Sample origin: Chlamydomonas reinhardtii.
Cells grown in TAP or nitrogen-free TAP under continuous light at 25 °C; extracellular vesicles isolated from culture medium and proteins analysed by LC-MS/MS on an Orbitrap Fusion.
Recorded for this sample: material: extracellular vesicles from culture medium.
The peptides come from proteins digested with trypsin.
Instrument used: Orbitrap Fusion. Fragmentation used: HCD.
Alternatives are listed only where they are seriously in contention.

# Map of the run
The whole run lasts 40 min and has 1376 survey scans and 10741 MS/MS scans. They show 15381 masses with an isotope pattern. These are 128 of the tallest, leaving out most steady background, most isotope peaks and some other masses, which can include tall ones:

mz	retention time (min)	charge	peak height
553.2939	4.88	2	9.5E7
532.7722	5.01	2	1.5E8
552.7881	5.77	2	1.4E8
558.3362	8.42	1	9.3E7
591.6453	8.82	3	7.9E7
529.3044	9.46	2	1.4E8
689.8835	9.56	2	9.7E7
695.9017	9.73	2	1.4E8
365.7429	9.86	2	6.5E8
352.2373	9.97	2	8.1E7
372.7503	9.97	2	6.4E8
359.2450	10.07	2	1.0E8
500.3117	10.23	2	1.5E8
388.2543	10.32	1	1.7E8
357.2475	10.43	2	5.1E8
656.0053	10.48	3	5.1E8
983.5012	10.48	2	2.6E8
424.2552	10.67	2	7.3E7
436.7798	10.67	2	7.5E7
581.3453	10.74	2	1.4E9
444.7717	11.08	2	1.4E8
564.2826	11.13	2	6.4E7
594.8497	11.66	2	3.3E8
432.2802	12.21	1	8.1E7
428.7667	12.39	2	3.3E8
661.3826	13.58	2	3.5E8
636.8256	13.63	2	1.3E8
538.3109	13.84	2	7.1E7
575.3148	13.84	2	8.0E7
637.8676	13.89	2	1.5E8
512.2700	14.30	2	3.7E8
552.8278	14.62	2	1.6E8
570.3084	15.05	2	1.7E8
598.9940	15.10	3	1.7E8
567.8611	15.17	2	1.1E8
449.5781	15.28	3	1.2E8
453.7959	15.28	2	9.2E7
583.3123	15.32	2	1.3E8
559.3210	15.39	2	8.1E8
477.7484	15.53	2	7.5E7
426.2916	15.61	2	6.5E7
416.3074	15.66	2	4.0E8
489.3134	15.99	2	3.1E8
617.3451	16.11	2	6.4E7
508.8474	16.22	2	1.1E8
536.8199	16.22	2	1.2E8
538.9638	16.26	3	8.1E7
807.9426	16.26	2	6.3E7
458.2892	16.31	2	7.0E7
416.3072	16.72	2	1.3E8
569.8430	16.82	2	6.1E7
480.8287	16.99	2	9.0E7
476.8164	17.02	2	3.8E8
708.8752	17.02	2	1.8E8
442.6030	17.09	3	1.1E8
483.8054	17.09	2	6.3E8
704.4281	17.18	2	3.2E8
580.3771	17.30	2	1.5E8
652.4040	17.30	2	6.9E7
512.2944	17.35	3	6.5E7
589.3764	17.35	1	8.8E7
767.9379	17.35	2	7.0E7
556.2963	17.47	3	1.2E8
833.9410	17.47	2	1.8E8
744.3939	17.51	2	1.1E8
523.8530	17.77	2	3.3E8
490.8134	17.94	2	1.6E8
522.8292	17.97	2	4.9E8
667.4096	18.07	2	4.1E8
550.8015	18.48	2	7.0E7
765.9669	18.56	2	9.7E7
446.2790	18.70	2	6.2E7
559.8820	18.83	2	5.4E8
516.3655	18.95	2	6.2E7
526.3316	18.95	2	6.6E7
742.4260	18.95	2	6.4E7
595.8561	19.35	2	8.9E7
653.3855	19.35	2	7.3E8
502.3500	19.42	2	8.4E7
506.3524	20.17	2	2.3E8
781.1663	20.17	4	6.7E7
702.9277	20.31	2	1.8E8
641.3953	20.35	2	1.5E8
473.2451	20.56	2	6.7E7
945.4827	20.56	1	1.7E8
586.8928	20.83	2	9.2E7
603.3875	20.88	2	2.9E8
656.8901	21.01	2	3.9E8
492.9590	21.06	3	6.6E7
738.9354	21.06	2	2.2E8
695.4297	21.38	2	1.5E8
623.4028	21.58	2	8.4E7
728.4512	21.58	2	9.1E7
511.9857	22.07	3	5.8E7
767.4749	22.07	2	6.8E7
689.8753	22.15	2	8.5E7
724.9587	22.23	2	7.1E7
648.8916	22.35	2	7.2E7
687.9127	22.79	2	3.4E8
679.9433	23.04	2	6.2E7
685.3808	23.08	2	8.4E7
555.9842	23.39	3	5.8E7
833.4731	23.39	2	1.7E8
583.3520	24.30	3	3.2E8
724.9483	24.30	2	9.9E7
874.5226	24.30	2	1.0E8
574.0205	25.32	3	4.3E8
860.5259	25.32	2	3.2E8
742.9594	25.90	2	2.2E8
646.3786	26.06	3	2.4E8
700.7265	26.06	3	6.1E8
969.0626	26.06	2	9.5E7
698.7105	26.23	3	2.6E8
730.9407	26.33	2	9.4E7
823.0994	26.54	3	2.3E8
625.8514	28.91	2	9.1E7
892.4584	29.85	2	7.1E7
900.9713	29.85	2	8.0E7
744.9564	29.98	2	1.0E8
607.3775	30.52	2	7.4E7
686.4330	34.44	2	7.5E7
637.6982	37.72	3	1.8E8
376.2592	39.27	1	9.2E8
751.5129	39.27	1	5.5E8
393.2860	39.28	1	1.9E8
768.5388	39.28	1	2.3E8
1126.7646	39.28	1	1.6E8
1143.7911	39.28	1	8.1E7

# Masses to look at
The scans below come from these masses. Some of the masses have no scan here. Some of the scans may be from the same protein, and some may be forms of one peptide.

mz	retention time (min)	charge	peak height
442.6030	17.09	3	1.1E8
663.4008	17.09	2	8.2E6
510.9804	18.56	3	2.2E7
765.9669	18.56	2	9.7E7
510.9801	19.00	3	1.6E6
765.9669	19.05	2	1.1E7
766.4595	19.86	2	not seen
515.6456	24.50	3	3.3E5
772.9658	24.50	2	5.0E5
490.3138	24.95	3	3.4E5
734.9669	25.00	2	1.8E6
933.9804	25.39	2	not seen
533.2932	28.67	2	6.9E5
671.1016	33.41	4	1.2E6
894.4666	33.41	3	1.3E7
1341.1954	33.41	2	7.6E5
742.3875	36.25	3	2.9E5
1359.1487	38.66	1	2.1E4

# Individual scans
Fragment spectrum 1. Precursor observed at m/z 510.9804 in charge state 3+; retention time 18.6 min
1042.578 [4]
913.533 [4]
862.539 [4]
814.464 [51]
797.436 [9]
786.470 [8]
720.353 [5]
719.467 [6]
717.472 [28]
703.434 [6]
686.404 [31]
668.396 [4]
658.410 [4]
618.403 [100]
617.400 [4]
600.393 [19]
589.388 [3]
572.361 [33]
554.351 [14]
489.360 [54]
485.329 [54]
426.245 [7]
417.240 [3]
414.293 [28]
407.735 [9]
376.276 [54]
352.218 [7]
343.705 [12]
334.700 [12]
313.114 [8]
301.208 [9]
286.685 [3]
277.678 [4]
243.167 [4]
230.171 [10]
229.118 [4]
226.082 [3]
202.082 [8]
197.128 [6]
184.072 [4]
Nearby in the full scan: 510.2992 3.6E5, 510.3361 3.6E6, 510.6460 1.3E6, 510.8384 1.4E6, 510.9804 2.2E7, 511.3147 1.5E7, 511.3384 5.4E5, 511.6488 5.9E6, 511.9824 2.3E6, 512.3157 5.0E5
Plausible peptides:
1. [TMT6plex]-AIASNQVEIK[TMT6plex] [99%]
Protein: Uncharacterized protein (CHLRE_09g392867v5, A0A2K3DCH9)
Fragment assignments: int SN-H2O = 184.072, int SN = 202.082, int VE = 229.118, cleaved tag = 230.171, b1+ = 301.208, y1+ = 376.276, b2+ = 414.293, b3+ = 485.329, y2+ = 489.360, b4-H2O+ = 554.351, b4+ = 572.361, y3-H2O+ = 600.393, y3+ = 618.403, a5+ = 658.410, b5-H2O+ = 668.396, b5+ = 686.404, y4+ = 717.472, a6+ = 786.470, b6-NH3+ = 797.436, b6+ = 814.464, b7+ = 913.533, b8+ = 1042.578

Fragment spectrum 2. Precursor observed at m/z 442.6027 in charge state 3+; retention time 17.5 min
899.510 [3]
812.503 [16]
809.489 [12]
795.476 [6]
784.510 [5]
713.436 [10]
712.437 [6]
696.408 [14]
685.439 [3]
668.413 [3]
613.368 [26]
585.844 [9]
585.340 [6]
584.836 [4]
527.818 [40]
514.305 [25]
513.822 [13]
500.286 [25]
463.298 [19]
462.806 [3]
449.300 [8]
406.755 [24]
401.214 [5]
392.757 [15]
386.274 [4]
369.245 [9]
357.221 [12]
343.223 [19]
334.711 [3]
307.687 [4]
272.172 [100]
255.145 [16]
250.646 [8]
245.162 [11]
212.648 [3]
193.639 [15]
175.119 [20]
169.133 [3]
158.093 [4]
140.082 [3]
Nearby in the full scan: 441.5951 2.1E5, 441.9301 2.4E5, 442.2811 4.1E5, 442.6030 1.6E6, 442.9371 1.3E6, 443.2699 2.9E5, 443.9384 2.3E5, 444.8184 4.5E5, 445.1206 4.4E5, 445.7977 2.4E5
Plausible peptides:
1. [TMT6plex]-RMPVVIEPR [99%]
Protein: Uncharacterized protein (CHLRE_09g392867v5, A0A2K3DCH9)
Fragment assignments: y1-NH3+ = 158.093, y1+ = 175.119, b1++ = 193.639, b2-NH3++ = 250.646, y2-NH3+ = 255.145, y2+ = 272.172, b3++ = 307.687, b4++ = 357.221, b1+ = 386.274, y3+ = 401.214, b5++ = 406.755, b6++ = 463.298, b2-NH3+ = 500.286, y4+ = 514.305, b7++ = 527.818, y5+ = 613.368, a4+ = 685.439, b4-NH3+ = 696.408, y6+ = 712.437, b4+ = 713.436, a5+ = 784.510, b5-NH3+ = 795.476, y7+ = 809.489, b5+ = 812.503

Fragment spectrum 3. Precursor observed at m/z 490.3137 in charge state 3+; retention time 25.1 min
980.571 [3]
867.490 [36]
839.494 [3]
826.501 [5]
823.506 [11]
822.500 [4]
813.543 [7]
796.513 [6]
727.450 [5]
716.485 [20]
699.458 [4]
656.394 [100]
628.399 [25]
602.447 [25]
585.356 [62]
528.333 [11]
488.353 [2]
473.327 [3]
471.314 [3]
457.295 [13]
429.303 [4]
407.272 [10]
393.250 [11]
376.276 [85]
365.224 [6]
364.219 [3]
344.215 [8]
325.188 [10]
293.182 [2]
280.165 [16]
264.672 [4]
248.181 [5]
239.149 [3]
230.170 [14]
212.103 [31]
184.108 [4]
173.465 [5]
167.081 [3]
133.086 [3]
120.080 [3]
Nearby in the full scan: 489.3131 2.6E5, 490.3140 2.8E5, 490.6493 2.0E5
Plausible peptides:
1. [TMT6plex]-NIAGAPNLLK[TMT6plex] [99%]
Protein: Uncharacterized protein (CHLRE_09g392867v5, A0A2K3DCH9)
Fragment assignments: int PN-CO = 184.108, int PN = 212.103, cleaved tag = 230.170, int PNL = 325.188, b1+ = 344.215, y1+ = 376.276, y5++ = 407.272, a2+ = 429.303, b2+ = 457.295, b3+ = 528.333, b4+ = 585.356, y3+ = 602.447, a5+ = 628.399, b5+ = 656.394, y4-NH3+ = 699.458, y4+ = 716.485, y5-NH3+ = 796.513, y5+ = 813.543, a7+ = 839.494, b7+ = 867.490, b8+ = 980.571

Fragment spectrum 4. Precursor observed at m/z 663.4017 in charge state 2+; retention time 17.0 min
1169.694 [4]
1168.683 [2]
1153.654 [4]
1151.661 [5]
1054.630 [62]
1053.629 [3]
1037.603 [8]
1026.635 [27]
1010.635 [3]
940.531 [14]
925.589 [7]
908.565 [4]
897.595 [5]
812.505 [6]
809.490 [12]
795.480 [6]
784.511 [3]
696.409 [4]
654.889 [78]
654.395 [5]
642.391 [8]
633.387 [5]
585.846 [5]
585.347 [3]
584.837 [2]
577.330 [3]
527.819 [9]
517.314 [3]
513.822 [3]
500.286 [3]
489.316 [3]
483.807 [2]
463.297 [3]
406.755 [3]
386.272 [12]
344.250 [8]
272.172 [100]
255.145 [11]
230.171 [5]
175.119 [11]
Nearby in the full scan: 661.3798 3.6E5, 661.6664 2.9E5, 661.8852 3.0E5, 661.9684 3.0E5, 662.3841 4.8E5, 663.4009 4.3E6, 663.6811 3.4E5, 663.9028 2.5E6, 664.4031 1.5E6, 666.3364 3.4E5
The same neutral mass as scan 2, at another charge and at about the same time. Recurring here: that scan's b1+, b5+, b5++, b6++, b7++, y1+, y2+ and y7+.
Plausible peptides:
1. [TMT6plex]-RMPVVIEPR [99%]
Protein: Uncharacterized protein (CHLRE_09g392867v5, A0A2K3DCH9)
Fragment assignments: y1+ = 175.119, cleaved tag = 230.171, y2-NH3+ = 255.145, y2+ = 272.172, b1+ = 386.272, b5++ = 406.755, b6++ = 463.297, a2+ = 489.316, b2-NH3+ = 500.286, b2+ = 517.314, b7++ = 527.819, precursor-H2O++ = 654.395, precursor-NH3++ = 654.889, b4-NH3+ = 696.409, a5+ = 784.511, b5-NH3+ = 795.480, y7+ = 809.490, b5+ = 812.505, a6+ = 897.595, b6-NH3+ = 908.565, b6+ = 925.589, y8+ = 940.531, a7+ = 1026.635, b7-NH3+ = 1037.603, b7+ = 1054.630

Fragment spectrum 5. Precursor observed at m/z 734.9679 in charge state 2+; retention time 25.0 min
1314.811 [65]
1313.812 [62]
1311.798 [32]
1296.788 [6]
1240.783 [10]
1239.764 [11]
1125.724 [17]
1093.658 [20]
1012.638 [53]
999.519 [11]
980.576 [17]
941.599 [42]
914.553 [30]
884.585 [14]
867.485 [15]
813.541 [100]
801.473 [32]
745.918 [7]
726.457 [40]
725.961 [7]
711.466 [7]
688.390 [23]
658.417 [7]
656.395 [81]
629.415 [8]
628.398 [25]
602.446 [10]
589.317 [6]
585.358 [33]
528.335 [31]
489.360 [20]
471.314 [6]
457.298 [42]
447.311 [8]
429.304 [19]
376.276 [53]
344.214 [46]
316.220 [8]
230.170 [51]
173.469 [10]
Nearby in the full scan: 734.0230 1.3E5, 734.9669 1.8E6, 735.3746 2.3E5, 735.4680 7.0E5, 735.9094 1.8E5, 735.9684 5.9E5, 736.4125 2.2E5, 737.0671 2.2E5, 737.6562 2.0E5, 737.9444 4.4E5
The same neutral mass as scan 3, at another charge and at about the same time. Recurring here: that scan's b3+, b4+, b5+, b7+, b8+, y1+, y3+ and y5+.
Plausible peptides:
1. [TMT6plex]-NIAGAPNLLK[TMT6plex] [99%]
Protein: Uncharacterized protein (CHLRE_09g392867v5, A0A2K3DCH9)
Fragment assignments: cleaved tag = 230.170, a1+ = 316.220, b1+ = 344.214, y1+ = 376.276, a2+ = 429.304, b2+ = 457.298, y2+ = 489.360, b3+ = 528.335, b4+ = 585.358, y3+ = 602.446, a5+ = 628.398, b5+ = 656.395, precursor-H2O++ = 725.961, precursor-NH3++ = 726.457, y5+ = 813.541, b7+ = 867.485, y6+ = 884.585, y7+ = 941.599, b8+ = 980.576, y8+ = 1012.638, b9+ = 1093.658, y9+ = 1125.724

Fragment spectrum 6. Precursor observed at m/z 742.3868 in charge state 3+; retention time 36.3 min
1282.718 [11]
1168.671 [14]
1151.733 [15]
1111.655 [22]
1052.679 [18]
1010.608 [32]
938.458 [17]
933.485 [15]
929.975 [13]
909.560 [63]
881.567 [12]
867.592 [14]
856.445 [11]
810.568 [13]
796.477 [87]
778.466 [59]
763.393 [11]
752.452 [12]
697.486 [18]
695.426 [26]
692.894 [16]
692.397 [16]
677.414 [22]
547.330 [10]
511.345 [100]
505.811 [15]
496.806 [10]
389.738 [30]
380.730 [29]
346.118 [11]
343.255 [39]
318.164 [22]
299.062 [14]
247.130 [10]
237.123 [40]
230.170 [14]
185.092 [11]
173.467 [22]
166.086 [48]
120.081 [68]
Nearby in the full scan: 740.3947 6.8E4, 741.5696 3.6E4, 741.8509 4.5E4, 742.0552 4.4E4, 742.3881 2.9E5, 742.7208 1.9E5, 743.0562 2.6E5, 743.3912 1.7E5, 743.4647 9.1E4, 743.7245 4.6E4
Plausible peptides:
1. [TMT6plex]-LPAPSTITTGNTC[Carbamidomethyl]ANFLAF [99%]
Protein: Uncharacterized protein (CHLRE_09g392867v5, A0A2K3DCH9)
Fragment assignments: imm. F = 120.081, y1+ = 166.086, int PS = 185.092, cleaved tag = 230.170, y2+ = 237.123, b1+ = 343.255, int C[Carbamidomethyl]AN = 346.118, b3+ = 511.345, b5-H2O+ = 677.414, b5+ = 695.426, b6-H2O+ = 778.466, b6+ = 796.477, a7+ = 881.567, b7+ = 909.560, b8+ = 1010.608, b9+ = 1111.655, b10+ = 1168.671, b11+ = 1282.718

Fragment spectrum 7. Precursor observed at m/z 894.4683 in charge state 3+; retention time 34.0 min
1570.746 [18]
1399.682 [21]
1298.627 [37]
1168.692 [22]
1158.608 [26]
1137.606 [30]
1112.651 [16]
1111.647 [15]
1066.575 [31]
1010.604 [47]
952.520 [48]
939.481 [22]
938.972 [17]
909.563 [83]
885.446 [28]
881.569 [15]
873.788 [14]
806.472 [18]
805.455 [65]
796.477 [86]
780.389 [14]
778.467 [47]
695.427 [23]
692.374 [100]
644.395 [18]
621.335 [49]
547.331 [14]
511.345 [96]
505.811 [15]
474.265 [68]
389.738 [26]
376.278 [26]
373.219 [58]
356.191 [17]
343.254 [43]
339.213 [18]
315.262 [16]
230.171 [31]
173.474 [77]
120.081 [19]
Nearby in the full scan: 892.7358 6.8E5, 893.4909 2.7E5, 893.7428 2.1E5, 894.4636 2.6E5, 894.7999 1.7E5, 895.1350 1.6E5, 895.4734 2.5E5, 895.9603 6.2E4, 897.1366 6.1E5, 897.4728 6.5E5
Relative to scan 6, this peptide measures about 456.24 Da heavier. Shared peaks include that scan's b1+, b3+, b5+, b6+, b7+, b8+, b9+ and b10+.
Plausible peptides:
1. [TMT6plex]-LPAPSTITTGN[Deamidated]TC[Carbamidomethyl]ANFLAFTPTR [60%]
2. [TMT6plex]-LPAPSTITTGNTC[Carbamidomethyl]AN[Deamidated]FLAFTPTR [25%]
3. [TMT6plex]-LPAPSTITTGNTC[Carbamidomethyl]ANFLAFTPTR at M+1 [5%]
The extra dalton could be deamidation or an isotope peak.
Protein: Uncharacterized protein (CHLRE_09g392867v5, A0A2K3DCH9)
Fragment assignments, assuming the first: imm. F = 120.081, cleaved tag = 230.171, a1+ = 315.262, b1+ = 343.254, y3-NH3+ = 356.191, y3+ = 373.219, y4+ = 474.265, b3+ = 511.345, y5+ = 621.335, y6+ = 692.374, b5+ = 695.427, b6-H2O+ = 778.467, b6+ = 796.477, y7+ = 805.455, a7+ = 881.569, b7+ = 909.563, y8+ = 952.520, b8+ = 1010.604, y9+ = 1066.575, b9+ = 1111.647, b9+ isotope = 1112.651, y10+ = 1137.606, b10+ = 1168.692, y14+ = 1570.746

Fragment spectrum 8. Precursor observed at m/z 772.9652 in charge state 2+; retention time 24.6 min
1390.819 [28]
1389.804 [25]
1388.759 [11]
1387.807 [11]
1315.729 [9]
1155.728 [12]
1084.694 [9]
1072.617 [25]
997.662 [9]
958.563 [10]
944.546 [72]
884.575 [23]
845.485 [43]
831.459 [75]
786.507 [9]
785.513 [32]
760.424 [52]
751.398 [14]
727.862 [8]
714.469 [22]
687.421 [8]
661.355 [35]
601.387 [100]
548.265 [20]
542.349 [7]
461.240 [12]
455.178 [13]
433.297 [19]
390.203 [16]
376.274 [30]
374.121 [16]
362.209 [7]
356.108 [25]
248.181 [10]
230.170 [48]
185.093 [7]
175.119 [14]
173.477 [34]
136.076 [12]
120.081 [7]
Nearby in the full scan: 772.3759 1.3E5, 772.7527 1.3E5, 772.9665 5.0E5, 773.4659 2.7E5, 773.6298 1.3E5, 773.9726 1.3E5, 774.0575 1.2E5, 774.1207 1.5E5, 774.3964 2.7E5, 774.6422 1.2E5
Plausible peptides:
1. [TMT6plex]-C[Carbamidomethyl]ASLVALPAGK[TMT6plex] [99%]
Protein: Uncharacterized protein (CHLRE_09g392867v5, A0A2K3DCH9)
Fragment assignments: cleaved tag = 230.170, a1+ = 362.209, y1+ = 376.274, b1+ = 390.203, y2+ = 433.297, b2+ = 461.240, b3+ = 548.265, y4+ = 601.387, b4+ = 661.355, y5+ = 714.469, b5+ = 760.424, y6+ = 785.513, b6+ = 831.459, y7+ = 884.575, b7+ = 944.546, y8+ = 997.662, y9+ = 1084.694, y10+ = 1155.728

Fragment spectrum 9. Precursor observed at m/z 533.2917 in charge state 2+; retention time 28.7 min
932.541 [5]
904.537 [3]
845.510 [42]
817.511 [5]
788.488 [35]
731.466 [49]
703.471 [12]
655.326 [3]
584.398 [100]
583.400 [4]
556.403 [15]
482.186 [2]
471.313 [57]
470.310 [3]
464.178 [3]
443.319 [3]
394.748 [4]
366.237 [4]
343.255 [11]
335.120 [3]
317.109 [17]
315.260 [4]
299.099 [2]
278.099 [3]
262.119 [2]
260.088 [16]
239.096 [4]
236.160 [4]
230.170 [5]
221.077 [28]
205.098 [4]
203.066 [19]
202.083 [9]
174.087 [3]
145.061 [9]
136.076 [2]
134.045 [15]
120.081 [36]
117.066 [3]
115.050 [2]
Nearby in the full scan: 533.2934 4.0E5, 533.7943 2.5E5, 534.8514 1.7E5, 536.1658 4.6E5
Plausible peptides:
1. [TMT6plex]-LQLFGGSD [99%]
Protein: Uncharacterized protein (CHLRE_09g392867v5, A0A2K3DCH9)
Fragment assignments: int GG = 115.050, int GS-CO = 117.066, imm. F = 120.081, y1+ = 134.045, int GS = 145.061, int GGS = 202.083, y2-H2O+ = 203.066, int FG = 205.098, y2+ = 221.077, cleaved tag = 230.170, y3-H2O+ = 260.088, int FGG = 262.119, y3+ = 278.099, a1+ = 315.260, y4-H2O+ = 317.109, y4+ = 335.120, b1+ = 343.255, a2+ = 443.319, y5-H2O+ = 464.178, b2+ = 471.313, y5+ = 482.186, a3+ = 556.403, b3+ = 584.398, a4+ = 703.471, b4+ = 731.466, b5+ = 788.488, a6+ = 817.511, b6+ = 845.510, b7+ = 932.541

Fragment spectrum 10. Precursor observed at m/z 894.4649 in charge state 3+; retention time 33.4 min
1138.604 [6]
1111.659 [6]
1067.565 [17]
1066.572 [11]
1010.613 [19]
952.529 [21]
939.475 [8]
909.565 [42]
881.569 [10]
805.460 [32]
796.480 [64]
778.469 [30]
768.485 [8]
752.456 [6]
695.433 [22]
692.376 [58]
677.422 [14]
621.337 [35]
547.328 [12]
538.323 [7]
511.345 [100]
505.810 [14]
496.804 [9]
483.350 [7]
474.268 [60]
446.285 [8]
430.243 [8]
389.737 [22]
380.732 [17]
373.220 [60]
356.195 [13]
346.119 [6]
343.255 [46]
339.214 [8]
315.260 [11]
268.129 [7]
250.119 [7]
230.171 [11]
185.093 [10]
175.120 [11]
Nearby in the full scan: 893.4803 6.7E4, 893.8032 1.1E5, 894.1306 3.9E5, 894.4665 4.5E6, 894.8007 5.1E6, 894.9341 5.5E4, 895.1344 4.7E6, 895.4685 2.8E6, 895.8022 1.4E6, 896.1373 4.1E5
Relative to scan 6, this peptide measures about 456.23 Da heavier. Recurring here: that scan's b1+, b3+, b5+, b6+, b7+, b8+ and b9+.
Plausible peptides:
1. [TMT6plex]-LPAPSTITTGNTC[Carbamidomethyl]AN[Deamidated]FLAFTPTR [75%]
2. [TMT6plex]-LPAPSTITTGN[Deamidated]TC[Carbamidomethyl]ANFLAFTPTR [15%]
Protein: Uncharacterized protein (CHLRE_09g392867v5, A0A2K3DCH9)
Fragment assignments, assuming the first: y1+ = 175.120, int PS = 185.093, cleaved tag = 230.171, a1+ = 315.260, b1+ = 343.255, y3-NH3+ = 356.195, y3+ = 373.220, y4+ = 474.268, a3+ = 483.350, b3+ = 511.345, y5+ = 621.337, b5-H2O+ = 677.422, y6+ = 692.376, b5+ = 695.433, a6+ = 768.485, b6-H2O+ = 778.469, b6+ = 796.480, y7+ = 805.460, a7+ = 881.569, b7+ = 909.565, y8+ = 952.529, b8+ = 1010.613, y9+ = 1067.565, b9+ = 1111.659

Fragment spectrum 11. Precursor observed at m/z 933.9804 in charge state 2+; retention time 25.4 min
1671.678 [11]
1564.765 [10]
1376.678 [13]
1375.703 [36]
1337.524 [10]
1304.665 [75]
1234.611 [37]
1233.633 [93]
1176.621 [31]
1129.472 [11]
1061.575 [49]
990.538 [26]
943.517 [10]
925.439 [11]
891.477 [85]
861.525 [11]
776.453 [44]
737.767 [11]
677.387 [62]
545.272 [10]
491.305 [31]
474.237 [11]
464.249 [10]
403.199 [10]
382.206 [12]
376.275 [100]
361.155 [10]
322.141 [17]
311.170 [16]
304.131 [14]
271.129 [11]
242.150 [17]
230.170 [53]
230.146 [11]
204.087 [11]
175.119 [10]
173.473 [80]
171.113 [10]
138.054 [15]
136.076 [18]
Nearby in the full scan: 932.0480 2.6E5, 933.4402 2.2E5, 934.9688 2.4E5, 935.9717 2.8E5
Plausible peptides:
1. LGASYAAGDAVDVWDK[TMT6plex] [99%]
Protein: Uncharacterized protein (CHLRE_09g392867v5, A0A2K3DCH9)
Fragment assignments: imm. Y = 136.076, b2+ = 171.113, cleaved tag = 230.170, b3+ = 242.150, int ASY-H2O = 304.131, b4-H2O+ = 311.170, int ASY = 322.141, y1+ = 376.275, b5-H2O+ = 474.237, y2+ = 491.305, b6-H2O+ = 545.272, y3+ = 677.387, y4+ = 776.453, y5+ = 891.477, y6+ = 990.538, y7+ = 1061.575, y8+ = 1176.621, y9+ = 1233.633, y10+ = 1304.665, y11+ = 1375.703

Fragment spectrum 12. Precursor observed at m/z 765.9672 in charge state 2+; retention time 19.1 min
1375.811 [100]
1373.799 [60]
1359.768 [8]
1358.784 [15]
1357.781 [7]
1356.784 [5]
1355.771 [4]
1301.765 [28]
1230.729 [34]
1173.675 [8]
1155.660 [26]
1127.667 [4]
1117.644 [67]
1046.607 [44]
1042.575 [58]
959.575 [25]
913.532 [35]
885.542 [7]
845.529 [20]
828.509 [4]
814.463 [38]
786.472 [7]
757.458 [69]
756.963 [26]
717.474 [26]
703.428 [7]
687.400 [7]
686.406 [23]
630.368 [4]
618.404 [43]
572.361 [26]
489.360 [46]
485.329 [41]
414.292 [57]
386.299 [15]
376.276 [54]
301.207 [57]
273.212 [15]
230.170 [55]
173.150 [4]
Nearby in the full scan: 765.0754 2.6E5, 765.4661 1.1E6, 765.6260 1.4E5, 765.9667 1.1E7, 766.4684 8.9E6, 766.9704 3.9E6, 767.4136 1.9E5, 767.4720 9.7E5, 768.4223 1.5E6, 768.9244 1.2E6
Same neutral mass as scan 1, in a different charge state and at about the same time. Recurring here: that scan's b5+, b6+, b7+, b8+, y1+, y2+, y3+ and y4+.
Plausible peptides:
1. [TMT6plex]-AIASNQVEIK[TMT6plex] [99%]
Protein: Uncharacterized protein (CHLRE_09g392867v5, A0A2K3DCH9)
Fragment assignments: cleaved tag = 230.170, a1+ = 273.212, b1+ = 301.207, y1+ = 376.276, a2+ = 386.299, b2+ = 414.292, b3+ = 485.329, y2+ = 489.360, b4+ = 572.361, y3+ = 618.404, b5+ = 686.406, y4+ = 717.474, precursor-H2O++ = 756.963, precursor-NH3++ = 757.458, a6+ = 786.472, b6+ = 814.463, y5-NH3+ = 828.509, y5+ = 845.529, a7+ = 885.542, b7+ = 913.532, y6+ = 959.575, b8+ = 1042.575, y7+ = 1046.607, y8+ = 1117.644, a9+ = 1127.667, b9+ = 1155.660, y9+ = 1230.729

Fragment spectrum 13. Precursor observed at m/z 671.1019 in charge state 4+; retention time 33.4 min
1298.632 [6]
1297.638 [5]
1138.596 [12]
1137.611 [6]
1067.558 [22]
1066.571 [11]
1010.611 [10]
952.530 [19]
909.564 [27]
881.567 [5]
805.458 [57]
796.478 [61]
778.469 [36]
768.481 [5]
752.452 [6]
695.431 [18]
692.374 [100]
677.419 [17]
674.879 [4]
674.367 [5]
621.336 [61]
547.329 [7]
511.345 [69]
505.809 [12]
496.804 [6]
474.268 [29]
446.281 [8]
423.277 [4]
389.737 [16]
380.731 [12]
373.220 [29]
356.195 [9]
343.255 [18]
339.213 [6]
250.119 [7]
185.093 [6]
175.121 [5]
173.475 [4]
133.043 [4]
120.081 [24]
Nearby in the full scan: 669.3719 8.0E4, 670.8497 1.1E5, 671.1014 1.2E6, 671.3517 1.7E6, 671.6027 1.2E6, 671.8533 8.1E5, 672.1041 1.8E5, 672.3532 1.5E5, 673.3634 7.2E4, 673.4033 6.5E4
Against scan 6, the neutral mass is about 456.24 Da heavier. The peaks in common include that scan's b1+, b3+, b5+, b6+, b7+ and b8+.
Plausible peptides:
1. [TMT6plex]-LPAPSTITTGNTC[Carbamidomethyl]AN[Deamidated]FLAFTPTR [60%]
2. [TMT6plex]-LPAPSTITTGN[Deamidated]TC[Carbamidomethyl]ANFLAFTPTR [35%]
Localization is not certain.
Protein: Uncharacterized protein (CHLRE_09g392867v5, A0A2K3DCH9)
Fragment assignments, assuming the first: imm. F = 120.081, imm. C(cam) = 133.043, y1+ = 175.121, int PS = 185.093, b1+ = 343.255, y3-NH3+ = 356.195, y3+ = 373.220, y4+ = 474.268, b3+ = 511.345, y5+ = 621.336, y6-H2O+ = 674.367, b5-H2O+ = 677.419, y6+ = 692.374, b5+ = 695.431, a6+ = 768.481, b6-H2O+ = 778.469, b6+ = 796.478, y7+ = 805.458, a7+ = 881.567, b7+ = 909.564, y8+ = 952.530, b8+ = 1010.611, y9+ = 1067.558, y10+ = 1138.596, y11+ = 1298.632

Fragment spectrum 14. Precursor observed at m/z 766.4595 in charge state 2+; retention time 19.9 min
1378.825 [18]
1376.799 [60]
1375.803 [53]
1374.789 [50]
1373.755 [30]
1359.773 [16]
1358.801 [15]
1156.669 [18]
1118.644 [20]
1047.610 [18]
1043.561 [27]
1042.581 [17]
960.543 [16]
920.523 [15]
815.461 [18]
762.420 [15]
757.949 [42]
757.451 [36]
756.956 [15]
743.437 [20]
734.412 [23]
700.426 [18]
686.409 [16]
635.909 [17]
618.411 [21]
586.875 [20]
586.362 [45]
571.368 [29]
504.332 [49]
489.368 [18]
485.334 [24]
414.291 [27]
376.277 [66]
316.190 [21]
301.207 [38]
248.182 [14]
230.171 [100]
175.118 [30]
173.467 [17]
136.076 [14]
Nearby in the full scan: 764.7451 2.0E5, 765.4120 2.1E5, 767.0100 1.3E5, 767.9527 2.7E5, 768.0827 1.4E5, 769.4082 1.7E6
Against scan 12, this peptide measures about 0.98 Da heavier. Shared peaks include scan 12's b1+, b2+, b3+, b5+, y1+, y2+ and y3+. Moved by the same mass: scan 12's b6+ to 815.461, b8+ to 1043.561, b9+ to 1156.669, y6+ to 960.543, y7+ to 1047.610.
Plausible peptides:
1. [TMT6plex]-AIASNQ[Deamidated]VEIK[TMT6plex] [90%]
2. [TMT6plex]-AIASN[Deamidated]QVEIK[TMT6plex] [10%]
Localization is not certain.
Protein: Uncharacterized protein (CHLRE_09g392867v5, A0A2K3DCH9)
Fragment assignments, assuming the first: cleaved tag = 230.171, b1+ = 301.207, y1+ = 376.277, b2+ = 414.291, b3+ = 485.334, y2+ = 489.368, y3+ = 618.411, b5+ = 686.409, precursor-H2O++ = 757.451, precursor-NH3++ = 757.949, b6+ = 815.461, y6+ = 960.543, b8+ = 1043.561, y7+ = 1047.610, y8+ = 1118.644, b9+ = 1156.669

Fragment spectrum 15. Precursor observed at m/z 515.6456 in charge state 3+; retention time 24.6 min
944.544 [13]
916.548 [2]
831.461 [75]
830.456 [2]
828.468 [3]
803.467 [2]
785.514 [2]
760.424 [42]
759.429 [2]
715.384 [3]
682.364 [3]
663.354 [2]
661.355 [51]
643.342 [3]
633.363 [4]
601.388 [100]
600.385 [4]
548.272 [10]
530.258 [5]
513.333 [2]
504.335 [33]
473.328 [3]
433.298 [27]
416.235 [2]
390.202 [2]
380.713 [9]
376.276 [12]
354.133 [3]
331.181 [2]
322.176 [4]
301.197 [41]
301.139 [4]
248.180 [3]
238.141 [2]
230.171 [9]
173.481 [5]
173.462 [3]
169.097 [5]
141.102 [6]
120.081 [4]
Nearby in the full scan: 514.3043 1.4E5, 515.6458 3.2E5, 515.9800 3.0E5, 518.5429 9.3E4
The same neutral mass as scan 8, at another charge and at about the same time. Recurring here: that scan's b4+, b5+, b6+, b7+, y1+, y2+, y4+ and y6+.
Plausible peptides:
1. [TMT6plex]-C[Carbamidomethyl]ASLVALPAGK[TMT6plex] [99%]
Protein: Uncharacterized protein (CHLRE_09g392867v5, A0A2K3DCH9)
Fragment assignments: int PA-CO = 141.102, int PA = 169.097, cleaved tag = 230.171, y4++ = 301.197, y1+ = 376.276, b1+ = 390.202, y2+ = 433.298, y3+ = 504.335, b3-H2O+ = 530.258, b3+ = 548.272, y4+ = 601.388, a4+ = 633.363, b4-H2O+ = 643.342, b4+ = 661.355, b5+ = 760.424, y6+ = 785.514, a6+ = 803.467, b6+ = 831.461, a7+ = 916.548, b7+ = 944.544

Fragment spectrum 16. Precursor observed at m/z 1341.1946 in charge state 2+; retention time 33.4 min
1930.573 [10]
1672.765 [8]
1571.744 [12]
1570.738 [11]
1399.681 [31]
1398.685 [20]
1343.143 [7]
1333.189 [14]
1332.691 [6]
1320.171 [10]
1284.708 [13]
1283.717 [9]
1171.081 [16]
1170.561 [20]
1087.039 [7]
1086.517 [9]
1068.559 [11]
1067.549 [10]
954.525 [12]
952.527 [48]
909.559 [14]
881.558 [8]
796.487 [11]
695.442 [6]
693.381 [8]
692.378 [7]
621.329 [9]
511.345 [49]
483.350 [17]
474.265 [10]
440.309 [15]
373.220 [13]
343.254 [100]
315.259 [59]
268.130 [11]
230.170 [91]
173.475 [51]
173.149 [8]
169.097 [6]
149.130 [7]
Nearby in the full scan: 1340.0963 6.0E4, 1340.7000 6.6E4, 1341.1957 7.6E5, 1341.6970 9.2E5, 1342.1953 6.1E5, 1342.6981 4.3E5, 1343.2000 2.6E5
Compared with scan 6, the neutral mass is about 456.24 Da heavier. Recurring here: that scan's b1+, b3+, b5+, b6+ and b7+.
Plausible peptides:
1. [TMT6plex]-LPAPSTITTGNTC[Carbamidomethyl]AN[Deamidated]FLAFTPTR [55%]
2. [TMT6plex]-LPAPSTITTGN[Deamidated]TC[Carbamidomethyl]ANFLAFTPTR [30%]
Protein: Uncharacterized protein (CHLRE_09g392867v5, A0A2K3DCH9)
Fragment assignments, assuming the first: int PA = 169.097, cleaved tag = 230.170, a1+ = 315.259, b1+ = 343.254, y3+ = 373.220, b2+ = 440.309, y4+ = 474.265, a3+ = 483.350, b3+ = 511.345, y5+ = 621.329, y6+ = 692.378, b5+ = 695.442, b6+ = 796.487, b7+ = 909.559, y8+ = 952.527, y9+ = 1067.549, y9+ isotope = 1068.559, precursor-NH3++ = 1332.691, precursor-NH3++ isotope = 1333.189, y12+ = 1399.681, y14+ = 1570.738, y14+ isotope = 1571.744

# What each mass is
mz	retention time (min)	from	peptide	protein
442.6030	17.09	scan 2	[TMT6plex]-RMPVVIEPR	Uncharacterized protein (A0A2K3DCH9)
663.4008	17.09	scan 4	[TMT6plex]-RMPVVIEPR	Uncharacterized protein (A0A2K3DCH9)
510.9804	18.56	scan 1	[TMT6plex]-AIASNQVEIK[TMT6plex]	Uncharacterized protein (A0A2K3DCH9)
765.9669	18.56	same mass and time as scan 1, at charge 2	[TMT6plex]-AIASNQVEIK[TMT6plex]	Uncharacterized protein (A0A2K3DCH9)
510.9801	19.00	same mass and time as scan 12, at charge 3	[TMT6plex]-AIASNQVEIK[TMT6plex]	Uncharacterized protein (A0A2K3DCH9)
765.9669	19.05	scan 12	[TMT6plex]-AIASNQVEIK[TMT6plex]	Uncharacterized protein (A0A2K3DCH9)
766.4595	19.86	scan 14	[TMT6plex]-AIASNQ[Deamidated]VEIK[TMT6plex] (site uncertain)	Uncharacterized protein (A0A2K3DCH9)
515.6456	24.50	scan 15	[TMT6plex]-C[Carbamidomethyl]ASLVALPAGK[TMT6plex]	Uncharacterized protein (A0A2K3DCH9)
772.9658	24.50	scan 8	[TMT6plex]-C[Carbamidomethyl]ASLVALPAGK[TMT6plex]	Uncharacterized protein (A0A2K3DCH9)
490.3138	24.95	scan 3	[TMT6plex]-NIAGAPNLLK[TMT6plex]	Uncharacterized protein (A0A2K3DCH9)
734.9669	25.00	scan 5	[TMT6plex]-NIAGAPNLLK[TMT6plex]	Uncharacterized protein (A0A2K3DCH9)
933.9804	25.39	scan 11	LGASYAAGDAVDVWDK[TMT6plex]	Uncharacterized protein (A0A2K3DCH9)
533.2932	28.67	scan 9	[TMT6plex]-LQLFGGSD	Uncharacterized protein (A0A2K3DCH9)
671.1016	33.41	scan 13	[TMT6plex]-LPAPSTITTGNTC[Carbamidomethyl]AN[Deamidated]FLAFTPTR (site uncertain)	Uncharacterized protein (A0A2K3DCH9)
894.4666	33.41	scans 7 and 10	[TMT6plex]-LPAPSTITTGNTC[Carbamidomethyl]AN[Deamidated]FLAFTPTR (uncertain)	Uncharacterized protein (A0A2K3DCH9)
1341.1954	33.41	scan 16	[TMT6plex]-LPAPSTITTGNTC[Carbamidomethyl]AN[Deamidated]FLAFTPTR (uncertain)	Uncharacterized protein (A0A2K3DCH9)
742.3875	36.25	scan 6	[TMT6plex]-LPAPSTITTGNTC[Carbamidomethyl]ANFLAF	Uncharacterized protein (A0A2K3DCH9)
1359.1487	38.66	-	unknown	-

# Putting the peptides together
- Scans 1, 2, 3, 4, 5, 6, 7, 8, 9, 10, 11, 12, 13, 14, 15 and 16: 8 peptides of Uncharacterized protein (CHLRE_09g392867v5, A0A2K3DCH9). These scans cover residues 2461-2468, 2496-2528, 2556-2565, 2680-2695, 2723-2731 and 2769-2779 of its 4389 residues.